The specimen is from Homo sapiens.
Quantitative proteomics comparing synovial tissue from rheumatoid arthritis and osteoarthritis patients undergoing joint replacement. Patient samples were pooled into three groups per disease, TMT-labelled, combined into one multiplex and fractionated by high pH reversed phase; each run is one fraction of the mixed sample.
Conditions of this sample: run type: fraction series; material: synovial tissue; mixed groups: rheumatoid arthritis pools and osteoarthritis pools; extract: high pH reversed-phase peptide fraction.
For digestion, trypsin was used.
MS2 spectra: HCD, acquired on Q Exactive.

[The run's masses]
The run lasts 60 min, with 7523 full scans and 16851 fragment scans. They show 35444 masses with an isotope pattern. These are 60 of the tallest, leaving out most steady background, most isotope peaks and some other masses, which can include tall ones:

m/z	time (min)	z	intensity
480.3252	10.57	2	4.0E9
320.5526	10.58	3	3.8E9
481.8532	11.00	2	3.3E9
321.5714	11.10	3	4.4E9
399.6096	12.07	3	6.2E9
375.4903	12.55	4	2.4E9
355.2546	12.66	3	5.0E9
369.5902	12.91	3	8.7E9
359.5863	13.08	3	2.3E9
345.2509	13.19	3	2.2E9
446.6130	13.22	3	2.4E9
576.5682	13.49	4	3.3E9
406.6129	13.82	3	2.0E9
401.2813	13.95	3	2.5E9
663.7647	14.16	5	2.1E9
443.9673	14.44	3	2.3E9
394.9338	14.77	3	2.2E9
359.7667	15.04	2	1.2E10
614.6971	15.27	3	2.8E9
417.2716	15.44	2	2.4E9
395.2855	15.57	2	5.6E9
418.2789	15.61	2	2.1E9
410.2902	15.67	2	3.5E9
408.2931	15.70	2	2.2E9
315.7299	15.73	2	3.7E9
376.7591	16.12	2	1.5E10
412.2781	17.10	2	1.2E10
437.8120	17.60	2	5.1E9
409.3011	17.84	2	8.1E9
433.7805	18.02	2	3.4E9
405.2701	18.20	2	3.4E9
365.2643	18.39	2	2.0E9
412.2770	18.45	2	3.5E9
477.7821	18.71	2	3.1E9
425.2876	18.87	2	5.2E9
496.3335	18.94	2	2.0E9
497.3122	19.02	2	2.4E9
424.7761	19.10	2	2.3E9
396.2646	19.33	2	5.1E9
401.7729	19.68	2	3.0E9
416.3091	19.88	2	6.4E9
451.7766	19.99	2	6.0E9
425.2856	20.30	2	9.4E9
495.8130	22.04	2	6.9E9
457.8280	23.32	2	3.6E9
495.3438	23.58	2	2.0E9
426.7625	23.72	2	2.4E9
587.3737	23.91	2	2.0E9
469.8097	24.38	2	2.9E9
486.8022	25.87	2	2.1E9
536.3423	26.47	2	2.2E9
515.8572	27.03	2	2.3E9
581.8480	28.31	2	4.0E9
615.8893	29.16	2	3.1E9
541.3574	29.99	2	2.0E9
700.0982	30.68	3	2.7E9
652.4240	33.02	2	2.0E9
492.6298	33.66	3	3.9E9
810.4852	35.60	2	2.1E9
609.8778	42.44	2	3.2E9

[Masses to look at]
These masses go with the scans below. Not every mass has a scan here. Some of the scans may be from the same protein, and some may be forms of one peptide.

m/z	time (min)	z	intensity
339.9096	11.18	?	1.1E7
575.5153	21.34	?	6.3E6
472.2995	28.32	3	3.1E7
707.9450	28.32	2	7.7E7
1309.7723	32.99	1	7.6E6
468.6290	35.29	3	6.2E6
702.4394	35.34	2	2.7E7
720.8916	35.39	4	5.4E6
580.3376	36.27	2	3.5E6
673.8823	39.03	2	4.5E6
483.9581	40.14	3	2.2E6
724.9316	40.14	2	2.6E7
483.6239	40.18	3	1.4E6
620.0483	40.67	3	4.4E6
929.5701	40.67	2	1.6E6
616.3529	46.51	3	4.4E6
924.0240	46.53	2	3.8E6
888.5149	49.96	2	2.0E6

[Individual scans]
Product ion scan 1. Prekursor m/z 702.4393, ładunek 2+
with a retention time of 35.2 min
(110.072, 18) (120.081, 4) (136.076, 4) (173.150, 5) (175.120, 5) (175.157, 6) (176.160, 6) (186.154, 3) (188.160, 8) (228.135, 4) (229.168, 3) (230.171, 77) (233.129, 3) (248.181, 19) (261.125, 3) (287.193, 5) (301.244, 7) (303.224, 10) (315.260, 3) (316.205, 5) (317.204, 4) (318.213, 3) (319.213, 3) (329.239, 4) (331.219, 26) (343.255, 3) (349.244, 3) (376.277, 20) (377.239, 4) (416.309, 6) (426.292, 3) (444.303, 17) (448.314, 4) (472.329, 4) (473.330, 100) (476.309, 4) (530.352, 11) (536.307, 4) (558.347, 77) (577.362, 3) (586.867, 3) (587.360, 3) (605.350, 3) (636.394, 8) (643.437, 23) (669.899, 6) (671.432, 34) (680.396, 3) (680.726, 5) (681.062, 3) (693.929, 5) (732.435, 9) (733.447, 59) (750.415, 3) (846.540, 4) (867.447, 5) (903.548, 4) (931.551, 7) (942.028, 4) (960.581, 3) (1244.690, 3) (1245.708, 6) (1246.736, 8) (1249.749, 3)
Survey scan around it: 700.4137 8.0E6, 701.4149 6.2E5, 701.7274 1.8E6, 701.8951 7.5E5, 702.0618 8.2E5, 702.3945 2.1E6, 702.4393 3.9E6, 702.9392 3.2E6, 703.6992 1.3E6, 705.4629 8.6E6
Likeliest peptide: (tmt)-TINIPYPK(tmt) (firm, 99%)
Source protein: Prolyl endopeptidase FAP (FAP, Q12884)
Peak identities:
| m/z | ion |
|---|---|
| 136.076 | immonium Y |
| 228.135 | int IN |
| 230.171 | whole tag |
| 233.129 | int PY-CO |
| 261.125 | int PY |
| 303.224 | a1 |
| 331.219 | b1 |
| 376.277 | y1 |
| 416.309 | a2 |
| 426.292 | b2-H2O |
| 444.303 | b2 |
| 473.330 | y2 |
| 530.352 | a3 |
| 558.347 | b3 |
| 636.394 | y3 |
| 643.437 | a4 |
| 671.432 | b4 |
| 693.929 | p-NH3 2+ |
| 733.447 | y4 |
| 846.540 | y5 |
| 903.548 | a6 |
| 931.551 | b6 |
| 960.581 | y6 |

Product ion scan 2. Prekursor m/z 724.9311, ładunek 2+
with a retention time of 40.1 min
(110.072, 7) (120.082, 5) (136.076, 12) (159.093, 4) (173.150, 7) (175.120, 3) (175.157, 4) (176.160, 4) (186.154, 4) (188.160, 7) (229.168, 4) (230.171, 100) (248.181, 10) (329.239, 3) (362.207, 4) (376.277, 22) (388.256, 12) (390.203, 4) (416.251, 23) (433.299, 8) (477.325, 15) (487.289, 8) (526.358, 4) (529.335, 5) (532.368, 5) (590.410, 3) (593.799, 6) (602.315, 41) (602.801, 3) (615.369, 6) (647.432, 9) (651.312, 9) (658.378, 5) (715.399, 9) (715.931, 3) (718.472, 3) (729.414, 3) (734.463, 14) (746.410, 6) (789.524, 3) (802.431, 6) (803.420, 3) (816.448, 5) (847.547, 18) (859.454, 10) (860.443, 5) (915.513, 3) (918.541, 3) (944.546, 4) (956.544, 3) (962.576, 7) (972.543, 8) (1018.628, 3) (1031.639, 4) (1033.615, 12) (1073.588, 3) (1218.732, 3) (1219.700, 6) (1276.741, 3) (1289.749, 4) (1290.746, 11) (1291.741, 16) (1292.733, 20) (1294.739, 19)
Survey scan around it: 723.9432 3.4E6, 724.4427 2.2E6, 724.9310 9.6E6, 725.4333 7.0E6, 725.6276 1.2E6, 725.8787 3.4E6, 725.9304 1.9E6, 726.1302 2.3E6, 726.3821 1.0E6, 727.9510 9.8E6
Likeliest peptide: (tmt)-WADLSGITK(tmt) (firm, 99%)
Source protein: Kallistatin (SERPINA4, P29622)
Peak identities:
| m/z | ion |
|---|---|
| 159.093 | immonium W |
| 230.171 | whole tag |
| 376.277 | y1 |
| 388.256 | a1 |
| 416.251 | b1 |
| 477.325 | y2 |
| 487.289 | b2 |
| 590.410 | y3 |
| 602.315 | b3 |
| 647.432 | y4 |
| 715.399 | b4 |
| 715.931 | p-H2O 2+ |
| 734.463 | y5 |
| 802.431 | b5 |
| 847.547 | y6 |
| 859.454 | b6 |
| 944.546 | a7 |
| 962.576 | y7 |
| 972.543 | b7 |
| 1033.615 | y8 |
| 1073.588 | b8 |

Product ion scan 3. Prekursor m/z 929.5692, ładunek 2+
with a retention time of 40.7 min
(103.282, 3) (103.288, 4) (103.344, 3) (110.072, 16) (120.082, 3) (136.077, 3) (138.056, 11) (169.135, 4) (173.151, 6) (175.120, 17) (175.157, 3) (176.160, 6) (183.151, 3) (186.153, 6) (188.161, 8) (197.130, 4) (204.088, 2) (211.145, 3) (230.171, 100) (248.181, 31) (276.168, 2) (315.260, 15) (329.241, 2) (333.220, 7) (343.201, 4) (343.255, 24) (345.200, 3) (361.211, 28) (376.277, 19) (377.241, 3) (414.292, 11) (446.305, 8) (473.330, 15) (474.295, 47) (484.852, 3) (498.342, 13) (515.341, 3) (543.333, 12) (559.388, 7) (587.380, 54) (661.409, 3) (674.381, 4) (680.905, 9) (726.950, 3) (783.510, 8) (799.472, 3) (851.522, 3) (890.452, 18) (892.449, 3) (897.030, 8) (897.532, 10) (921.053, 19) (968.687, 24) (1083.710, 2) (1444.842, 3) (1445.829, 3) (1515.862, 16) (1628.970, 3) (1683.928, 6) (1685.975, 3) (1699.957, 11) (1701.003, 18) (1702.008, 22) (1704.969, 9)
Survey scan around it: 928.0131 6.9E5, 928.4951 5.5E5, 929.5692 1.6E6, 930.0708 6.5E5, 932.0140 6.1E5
Likeliest peptide: (tmt)-IAEMTDIK(tmt)PILR (firm, 99%)
Source protein: Presequence protease, mitochondrial (PITRM1, Q5JRX3)
Peak identities:
| m/z | ion |
|---|---|
| 175.120 | y1 |
| 230.171 | whole tag |
| 315.260 | a1 |
| 343.255 | b1 |
| 414.292 | b2 |
| 484.852 | y6 2+ |
| 498.342 | y4 |
| 515.341 | a3 |
| 543.333 | b3 |
| 674.381 | b4 |
| 680.905 | b8 2+ |
| 890.452 | b6 |
| 921.053 | p-NH3 2+ |
| 968.687 | y6 |
| 1083.710 | y7 |
| 1444.842 | y10 |
| 1515.862 | y11 |

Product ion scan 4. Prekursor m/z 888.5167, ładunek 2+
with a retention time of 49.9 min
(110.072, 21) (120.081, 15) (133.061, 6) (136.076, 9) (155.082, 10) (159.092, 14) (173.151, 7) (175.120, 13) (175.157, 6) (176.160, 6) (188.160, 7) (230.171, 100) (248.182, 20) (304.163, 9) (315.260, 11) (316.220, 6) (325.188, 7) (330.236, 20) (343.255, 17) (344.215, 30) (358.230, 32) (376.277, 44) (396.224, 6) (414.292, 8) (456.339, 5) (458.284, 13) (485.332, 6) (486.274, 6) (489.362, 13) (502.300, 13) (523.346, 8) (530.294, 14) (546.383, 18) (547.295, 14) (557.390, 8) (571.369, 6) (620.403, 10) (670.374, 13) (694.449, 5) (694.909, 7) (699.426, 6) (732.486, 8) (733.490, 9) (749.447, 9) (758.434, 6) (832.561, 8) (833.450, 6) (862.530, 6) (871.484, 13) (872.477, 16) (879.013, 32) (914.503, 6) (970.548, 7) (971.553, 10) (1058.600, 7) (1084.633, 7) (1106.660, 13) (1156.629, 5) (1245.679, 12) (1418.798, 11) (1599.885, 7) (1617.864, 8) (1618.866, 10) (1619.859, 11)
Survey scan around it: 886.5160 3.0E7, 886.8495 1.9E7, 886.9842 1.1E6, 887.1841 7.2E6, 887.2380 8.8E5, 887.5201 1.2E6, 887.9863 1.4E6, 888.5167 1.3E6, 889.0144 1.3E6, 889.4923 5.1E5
Likeliest peptide: (tmt)-QPTNPFLEMIK(tmt) (firm, 99%)
Source protein: Sister chromatid cohesion protein PDS5 homolog B (PDS5B, Q9NTI5)
Peak identities:
| m/z | ion |
|---|---|
| 120.081 | immonium F |
| 230.171 | whole tag |
| 330.236 | a1 |
| 358.230 | b1 |
| 376.277 | y1 |
| 489.362 | y2 |
| 620.403 | y3 |
| 670.374 | b4 |
| 749.447 | y4 |
| 862.530 | y5 |
| 914.503 | b6 |
| 1106.660 | y7 |
| 1156.629 | b8 |
| 1418.798 | y10 |

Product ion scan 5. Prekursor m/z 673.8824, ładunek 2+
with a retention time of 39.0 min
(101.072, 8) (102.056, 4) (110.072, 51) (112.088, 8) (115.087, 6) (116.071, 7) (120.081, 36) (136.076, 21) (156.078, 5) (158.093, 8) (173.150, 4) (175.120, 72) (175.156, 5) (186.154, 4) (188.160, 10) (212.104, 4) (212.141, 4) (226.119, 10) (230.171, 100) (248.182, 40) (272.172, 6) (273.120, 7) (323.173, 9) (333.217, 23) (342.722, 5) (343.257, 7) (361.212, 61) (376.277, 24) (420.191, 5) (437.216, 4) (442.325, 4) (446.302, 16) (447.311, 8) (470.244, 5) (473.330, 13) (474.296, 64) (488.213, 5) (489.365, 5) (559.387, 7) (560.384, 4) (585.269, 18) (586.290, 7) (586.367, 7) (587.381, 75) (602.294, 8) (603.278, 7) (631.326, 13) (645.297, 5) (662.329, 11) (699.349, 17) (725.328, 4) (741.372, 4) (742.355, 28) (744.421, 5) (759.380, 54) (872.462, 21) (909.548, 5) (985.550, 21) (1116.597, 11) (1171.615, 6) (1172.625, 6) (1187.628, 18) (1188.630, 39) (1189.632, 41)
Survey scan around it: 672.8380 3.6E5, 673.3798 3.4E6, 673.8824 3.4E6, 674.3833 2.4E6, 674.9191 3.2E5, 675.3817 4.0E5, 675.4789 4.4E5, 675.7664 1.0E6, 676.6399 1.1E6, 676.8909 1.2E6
Likeliest peptide: (tmt)-MILPPQFDR as its M+1 isotope (firm, 99%)
Source protein: Prolyl endopeptidase FAP (FAP, Q12884)
Peak identities:
| m/z | ion |
|---|---|
| 101.072 | immonium Q |
| 112.088 | immonium R-NH3 |
| 120.081 | immonium F |
| 158.093 | y1-NH3 |
| 175.120 | y1 |
| 226.119 | int PQ |
| 230.171 | whole tag |
| 273.120 | y2-NH3 |
| 323.173 | int PPQ |
| 333.217 | a1 |
| 361.212 | b1 |
| 420.191 | y3-NH3 |
| 437.216 | y3 |
| 446.302 | a2 |
| 470.244 | int PPQF |
| 474.296 | b2 |
| 488.213 | int PQFD |
| 559.387 | a3 |
| 585.269 | int PPQFD |
| 587.381 | b3 |
| 645.297 | y5-NH3 |
| 662.329 | y5 |
| 741.372 | y6-H2O |
| 742.355 | y6-NH3 |
| 759.380 | y6 |
| 872.462 | y7 |
| 909.548 | b6 |
| 985.550 | y8 |

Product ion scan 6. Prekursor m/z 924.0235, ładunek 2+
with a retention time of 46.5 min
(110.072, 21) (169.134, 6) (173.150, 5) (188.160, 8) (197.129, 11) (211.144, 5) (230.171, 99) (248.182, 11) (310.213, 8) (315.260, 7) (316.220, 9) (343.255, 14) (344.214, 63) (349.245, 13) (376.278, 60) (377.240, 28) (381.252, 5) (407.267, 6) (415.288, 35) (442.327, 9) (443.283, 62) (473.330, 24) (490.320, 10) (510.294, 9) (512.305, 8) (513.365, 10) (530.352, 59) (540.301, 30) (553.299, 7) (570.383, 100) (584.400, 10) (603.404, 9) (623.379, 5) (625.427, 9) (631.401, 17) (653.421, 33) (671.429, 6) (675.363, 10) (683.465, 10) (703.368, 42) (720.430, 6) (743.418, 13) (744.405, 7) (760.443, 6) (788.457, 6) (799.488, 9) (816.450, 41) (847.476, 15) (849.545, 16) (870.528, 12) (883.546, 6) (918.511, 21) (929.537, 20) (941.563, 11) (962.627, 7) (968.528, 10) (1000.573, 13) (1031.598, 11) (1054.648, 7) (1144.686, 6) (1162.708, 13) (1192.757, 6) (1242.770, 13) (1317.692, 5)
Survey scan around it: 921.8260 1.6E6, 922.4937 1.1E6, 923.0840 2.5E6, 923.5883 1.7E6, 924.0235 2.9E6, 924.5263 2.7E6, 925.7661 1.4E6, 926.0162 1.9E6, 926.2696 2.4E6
Likeliest peptide: (tmt)-FYYLIASETPGK(tmt) (firm, 99%)
Source protein: Kallistatin (SERPINA4, P29622)
Peak identities:
| m/z | ion |
|---|---|
| 230.171 | whole tag |
| 349.245 | a1 |
| 376.278 | y1 |
| 377.240 | b1 |
| 415.288 | y2-H2O |
| 512.305 | a2 |
| 530.352 | y3 |
| 540.301 | b2 |
| 631.401 | y4 |
| 703.368 | b3 |
| 743.418 | y5-NH3 |
| 760.443 | y5 |
| 788.457 | a4 |
| 816.450 | b4 |
| 847.476 | y6 |
| 918.511 | y7 |
| 929.537 | b5 |
| 1000.573 | b6 |
| 1031.598 | y8 |
| 1144.686 | y9 |
| 1317.692 | b9 |
Probably mixed in: (tmt)-NVPLPVIAELPPK(tmt)/2 at m/z 923.09, with b2 443.283, y2 473.330, y3 570.383, b4 653.421, y4 683.465, b6 849.545, y6 883.546, b7 962.627, b9 1162.708, y9 1192.757

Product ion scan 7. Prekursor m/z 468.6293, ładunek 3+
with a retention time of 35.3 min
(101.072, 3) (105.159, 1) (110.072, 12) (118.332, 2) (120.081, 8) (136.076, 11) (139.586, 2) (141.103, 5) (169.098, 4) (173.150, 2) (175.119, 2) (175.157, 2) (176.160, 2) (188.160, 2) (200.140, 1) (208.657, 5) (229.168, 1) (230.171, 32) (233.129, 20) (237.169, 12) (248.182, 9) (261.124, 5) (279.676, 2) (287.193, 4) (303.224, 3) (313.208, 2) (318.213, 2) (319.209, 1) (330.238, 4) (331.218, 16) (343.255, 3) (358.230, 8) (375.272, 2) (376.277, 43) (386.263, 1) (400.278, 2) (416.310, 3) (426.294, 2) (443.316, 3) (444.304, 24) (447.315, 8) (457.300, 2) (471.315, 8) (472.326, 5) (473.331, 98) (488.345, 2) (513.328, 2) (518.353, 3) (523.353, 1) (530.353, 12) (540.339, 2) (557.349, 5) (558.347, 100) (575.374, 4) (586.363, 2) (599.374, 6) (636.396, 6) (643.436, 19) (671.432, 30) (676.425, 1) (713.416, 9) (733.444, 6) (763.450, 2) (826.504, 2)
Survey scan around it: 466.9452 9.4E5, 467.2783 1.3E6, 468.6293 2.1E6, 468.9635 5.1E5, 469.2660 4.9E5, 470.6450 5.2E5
Same neutral mass as scan 1, in a different charge state and at about the same time. The peaks in common include that scan's b1, b2, b3, b4, y1, y2, y3 and y4.
Likeliest peptide: (tmt)-TINIPYPK(tmt) (firm, 99%)
Source protein: Prolyl endopeptidase FAP (FAP, Q12884)
Peak identities:
| m/z | ion |
|---|---|
| 136.076 | immonium Y |
| 230.171 | whole tag |
| 233.129 | int PY-CO |
| 237.169 | y2 2+ |
| 261.124 | int PY |
| 303.224 | a1 |
| 331.218 | b1 |
| 376.277 | y1 |
| 416.310 | a2 |
| 426.294 | b2-H2O |
| 444.304 | b2 |
| 473.331 | y2 |
| 530.353 | a3 |
| 540.339 | b3-H2O |
| 558.347 | b3 |
| 636.396 | y3 |
| 643.436 | a4 |
| 671.432 | b4 |
| 733.444 | y4 |
Probably mixed in: (tmt)-GALQNIIPASTGAAK(tmt)/4 at m/z 468.29, with b2 358.230, y2 447.315, b3 471.315, y3 518.353, y4 575.374, b4 599.374, y5 676.425, b5 713.416, y6 763.450, b6 826.504

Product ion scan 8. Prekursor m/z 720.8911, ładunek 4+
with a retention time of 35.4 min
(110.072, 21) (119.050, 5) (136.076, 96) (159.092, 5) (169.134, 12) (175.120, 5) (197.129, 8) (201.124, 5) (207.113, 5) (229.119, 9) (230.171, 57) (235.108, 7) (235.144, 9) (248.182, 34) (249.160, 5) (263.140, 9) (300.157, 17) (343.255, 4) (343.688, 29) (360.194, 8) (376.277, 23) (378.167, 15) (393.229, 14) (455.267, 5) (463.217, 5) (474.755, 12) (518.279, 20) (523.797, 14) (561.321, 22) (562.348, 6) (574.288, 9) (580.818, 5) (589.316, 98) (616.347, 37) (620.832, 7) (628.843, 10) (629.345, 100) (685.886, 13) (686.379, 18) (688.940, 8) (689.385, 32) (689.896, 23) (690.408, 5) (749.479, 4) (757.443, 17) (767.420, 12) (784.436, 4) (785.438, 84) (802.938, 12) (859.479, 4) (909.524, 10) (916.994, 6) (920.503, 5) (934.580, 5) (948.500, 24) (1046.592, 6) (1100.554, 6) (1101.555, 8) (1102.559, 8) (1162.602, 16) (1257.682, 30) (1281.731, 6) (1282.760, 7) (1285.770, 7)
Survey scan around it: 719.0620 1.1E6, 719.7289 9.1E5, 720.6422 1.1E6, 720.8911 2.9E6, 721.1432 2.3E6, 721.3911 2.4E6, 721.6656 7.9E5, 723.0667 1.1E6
Likeliest peptide: unknown

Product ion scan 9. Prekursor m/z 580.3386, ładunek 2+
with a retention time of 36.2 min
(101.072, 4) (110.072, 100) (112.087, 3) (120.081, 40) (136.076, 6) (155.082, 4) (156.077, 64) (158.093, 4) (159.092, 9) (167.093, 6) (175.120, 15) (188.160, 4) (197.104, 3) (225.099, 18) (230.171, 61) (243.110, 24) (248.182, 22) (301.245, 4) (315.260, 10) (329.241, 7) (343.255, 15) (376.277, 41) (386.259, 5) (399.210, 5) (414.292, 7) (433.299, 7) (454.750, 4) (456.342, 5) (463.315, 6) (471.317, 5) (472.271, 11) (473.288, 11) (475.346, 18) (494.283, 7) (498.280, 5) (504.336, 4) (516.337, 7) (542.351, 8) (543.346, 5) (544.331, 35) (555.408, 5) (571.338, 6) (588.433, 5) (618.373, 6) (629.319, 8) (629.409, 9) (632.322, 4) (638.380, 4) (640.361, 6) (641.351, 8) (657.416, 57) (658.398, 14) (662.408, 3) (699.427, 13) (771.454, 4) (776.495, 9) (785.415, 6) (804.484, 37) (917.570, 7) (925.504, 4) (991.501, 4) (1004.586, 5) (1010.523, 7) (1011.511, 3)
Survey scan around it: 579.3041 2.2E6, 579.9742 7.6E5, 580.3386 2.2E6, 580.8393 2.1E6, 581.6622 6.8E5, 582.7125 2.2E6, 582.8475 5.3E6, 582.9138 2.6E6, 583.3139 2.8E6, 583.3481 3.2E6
Likeliest peptide: (tmt)-VGSALFLSH (firm, 99%)
Source protein: Kallistatin (SERPINA4, P29622)
Peak identities:
| m/z | ion |
|---|---|
| 110.072 | immonium H |
| 120.081 | immonium F |
| 156.077 | y1 |
| 225.099 | y2-H2O |
| 230.171 | whole tag |
| 243.110 | y2 |
| 301.245 | a1 |
| 329.241 | b1 |
| 386.259 | b2 |
| 516.337 | a4 |
| 544.331 | b4 |
| 571.338 | p-H2O 2+ |
| 657.416 | b5 |
| 776.495 | a6 |
| 804.484 | b6 |
| 917.570 | b7 |

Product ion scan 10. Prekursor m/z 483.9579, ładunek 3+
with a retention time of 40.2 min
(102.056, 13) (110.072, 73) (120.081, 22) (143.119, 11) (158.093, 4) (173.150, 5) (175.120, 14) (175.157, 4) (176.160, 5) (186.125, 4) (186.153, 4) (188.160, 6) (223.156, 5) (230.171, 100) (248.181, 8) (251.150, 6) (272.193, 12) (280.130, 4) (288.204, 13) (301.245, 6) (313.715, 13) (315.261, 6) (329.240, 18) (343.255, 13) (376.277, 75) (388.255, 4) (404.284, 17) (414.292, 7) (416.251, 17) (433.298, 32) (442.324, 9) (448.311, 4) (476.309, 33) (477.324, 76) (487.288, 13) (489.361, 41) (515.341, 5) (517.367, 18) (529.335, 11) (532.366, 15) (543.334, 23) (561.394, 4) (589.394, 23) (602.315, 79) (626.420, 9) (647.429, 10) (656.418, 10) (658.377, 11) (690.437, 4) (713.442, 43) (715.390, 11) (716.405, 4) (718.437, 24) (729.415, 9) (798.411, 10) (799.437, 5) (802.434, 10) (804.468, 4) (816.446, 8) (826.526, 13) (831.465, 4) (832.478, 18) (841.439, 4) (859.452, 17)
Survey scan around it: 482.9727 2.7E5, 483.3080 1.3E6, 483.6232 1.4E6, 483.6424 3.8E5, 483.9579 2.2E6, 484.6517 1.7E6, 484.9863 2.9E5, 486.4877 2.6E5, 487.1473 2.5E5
Likeliest peptide: (tmt)-WADLSGITK(tmt) as its M+1 isotope (firm, 99%)
Source protein: Kallistatin (SERPINA4, P29622)
Peak identities:
| m/z | ion |
|---|---|
| 230.171 | whole tag |
| 376.277 | y1 |
| 388.255 | a1 |
| 416.251 | b1 |
| 477.324 | y2 |
| 487.288 | b2 |
| 602.315 | b3 |
| 647.429 | y4 |
| 802.434 | b5 |
| 841.439 | b6-H2O |
| 859.452 | b6 |

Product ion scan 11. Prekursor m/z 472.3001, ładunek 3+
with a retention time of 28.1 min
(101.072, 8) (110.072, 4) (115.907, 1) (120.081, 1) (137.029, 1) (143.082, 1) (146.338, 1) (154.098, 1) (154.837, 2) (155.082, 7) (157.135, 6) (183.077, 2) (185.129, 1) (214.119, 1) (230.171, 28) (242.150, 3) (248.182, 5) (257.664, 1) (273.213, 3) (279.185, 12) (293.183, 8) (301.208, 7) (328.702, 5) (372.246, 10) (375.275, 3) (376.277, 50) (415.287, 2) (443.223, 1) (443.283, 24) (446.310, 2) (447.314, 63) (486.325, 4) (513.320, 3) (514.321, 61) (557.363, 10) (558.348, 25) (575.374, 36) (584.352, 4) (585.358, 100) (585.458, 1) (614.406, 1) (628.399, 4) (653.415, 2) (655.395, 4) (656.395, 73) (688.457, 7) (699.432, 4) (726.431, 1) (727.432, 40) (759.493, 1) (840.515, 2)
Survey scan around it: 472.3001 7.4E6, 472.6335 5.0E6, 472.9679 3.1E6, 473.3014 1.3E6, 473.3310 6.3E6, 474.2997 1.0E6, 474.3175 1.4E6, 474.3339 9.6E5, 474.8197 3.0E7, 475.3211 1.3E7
Likeliest peptide: (tmt)-AAAAAAALQAK(tmt) (firm, 99%)
Source protein: Large ribosomal subunit protein uL4 (RPL4, P36578)
Peak identities:
| m/z | ion |
|---|---|
| 101.072 | immonium Q |
| 143.082 | int AA |
| 157.135 | int AL-CO |
| 185.129 | int AL |
| 214.119 | int AAA |
| 230.171 | whole tag |
| 242.150 | int LQ |
| 273.213 | a1 |
| 301.208 | b1 |
| 372.246 | b2 |
| 376.277 | y1 |
| 415.287 | a3 |
| 443.283 | b3 |
| 447.314 | y2 |
| 486.325 | a4 |
| 514.321 | b4 |
| 557.363 | y3-H2O |
| 558.348 | y3-NH3 |
| 575.374 | y3 |
| 585.358 | b5 |
| 628.399 | a6 |
| 656.395 | b6 |
| 688.457 | y4 |
| 699.432 | a7 |
| 727.432 | b7 |
| 759.493 | y5 |
| 840.515 | b8 |

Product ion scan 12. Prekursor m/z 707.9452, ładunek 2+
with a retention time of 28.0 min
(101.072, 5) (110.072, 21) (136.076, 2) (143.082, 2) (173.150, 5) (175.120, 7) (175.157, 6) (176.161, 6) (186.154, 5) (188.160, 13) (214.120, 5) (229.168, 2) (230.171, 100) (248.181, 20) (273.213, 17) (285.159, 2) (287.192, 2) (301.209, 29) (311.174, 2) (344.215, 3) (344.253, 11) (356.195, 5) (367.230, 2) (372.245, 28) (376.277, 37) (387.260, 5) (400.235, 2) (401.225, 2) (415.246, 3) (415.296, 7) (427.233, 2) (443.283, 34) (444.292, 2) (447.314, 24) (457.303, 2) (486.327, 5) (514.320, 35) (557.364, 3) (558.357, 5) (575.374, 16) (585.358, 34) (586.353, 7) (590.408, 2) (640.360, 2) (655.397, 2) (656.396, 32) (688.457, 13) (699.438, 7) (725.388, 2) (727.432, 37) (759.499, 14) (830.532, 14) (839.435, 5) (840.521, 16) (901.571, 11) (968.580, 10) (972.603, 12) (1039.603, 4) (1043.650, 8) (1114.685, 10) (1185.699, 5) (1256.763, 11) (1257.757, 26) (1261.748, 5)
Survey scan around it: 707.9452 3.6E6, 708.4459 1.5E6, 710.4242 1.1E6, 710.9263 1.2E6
The same neutral mass as scan 11, in a different charge state and at about the same time. The peaks in common include scan 11's b6, b7, b8, y1, y2, y3, y4 and y5.
Likeliest peptide: (tmt)-AAAAAAALQAK(tmt) (firm, 99%)
Source protein: Large ribosomal subunit protein uL4 (RPL4, P36578)
Peak identities:
| m/z | ion |
|---|---|
| 101.072 | immonium Q |
| 143.082 | int AA |
| 214.120 | int AAA |
| 230.171 | whole tag |
| 273.213 | a1 |
| 285.159 | int AAAA |
| 301.209 | b1 |
| 344.253 | a2 |
| 372.245 | b2 |
| 376.277 | y1 |
| 443.283 | b3 |
| 447.314 | y2 |
| 486.327 | a4 |
| 514.320 | b4 |
| 557.364 | y3-H2O |
| 575.374 | y3 |
| 585.358 | b5 |
| 656.396 | b6 |
| 688.457 | y4 |
| 699.438 | p-NH3 2+ |
| 727.432 | b7 |
| 759.499 | y5 |
| 830.532 | y6 |
| 840.521 | b8 |
| 901.571 | y7 |
| 968.580 | b9 |
| 972.603 | y8 |
| 1043.650 | y9 |
| 1114.685 | y10 |

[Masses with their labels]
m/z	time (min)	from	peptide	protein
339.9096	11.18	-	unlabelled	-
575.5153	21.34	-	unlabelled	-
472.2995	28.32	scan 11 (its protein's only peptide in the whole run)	(tmt)-AAAAAAALQAK(tmt)	RPL4 (rests on one peptide)
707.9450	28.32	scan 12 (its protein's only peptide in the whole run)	(tmt)-AAAAAAALQAK(tmt)	RPL4 (rests on one peptide)
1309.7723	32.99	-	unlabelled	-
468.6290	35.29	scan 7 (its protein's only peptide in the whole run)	(tmt)-TINIPYPK(tmt)	FAP (rests on one peptide)
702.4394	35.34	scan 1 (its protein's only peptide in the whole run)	(tmt)-TINIPYPK(tmt)	FAP (rests on one peptide)
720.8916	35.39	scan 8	unlabelled	-
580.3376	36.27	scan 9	(tmt)-VGSALFLSH	SERPINA4
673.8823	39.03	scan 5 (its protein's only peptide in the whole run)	(tmt)-MILPPQFDR as its M+1 isotope	FAP (rests on one peptide)
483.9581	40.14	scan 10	(tmt)-WADLSGITK(tmt) as its M+1 isotope	SERPINA4
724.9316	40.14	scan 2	(tmt)-WADLSGITK(tmt)	SERPINA4
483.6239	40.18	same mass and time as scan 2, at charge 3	(tmt)-WADLSGITK(tmt)	SERPINA4
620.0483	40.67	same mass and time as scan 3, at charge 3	(tmt)-IAEMTDIK(tmt)PILR	PITRM1
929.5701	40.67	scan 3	(tmt)-IAEMTDIK(tmt)PILR	PITRM1
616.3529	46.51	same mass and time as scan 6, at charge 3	(tmt)-FYYLIASETPGK(tmt)	SERPINA4
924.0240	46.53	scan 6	(tmt)-FYYLIASETPGK(tmt)	SERPINA4
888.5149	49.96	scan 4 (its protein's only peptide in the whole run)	(tmt)-QPTNPFLEMIK(tmt)	PDS5B (rests on one peptide)

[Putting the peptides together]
- Scans 1, 5 and 7: 2 peptides of Prolyl endopeptidase FAP (FAP, Q12884). These scans cover residues 247-254 and 522-530 of its 760 residues.
- Scans 2, 6, 9 and 10: 3 peptides of Kallistatin (SERPINA4, P29622). These scans cover residues 62-73, 139-147 and 345-353 of its 427 residues.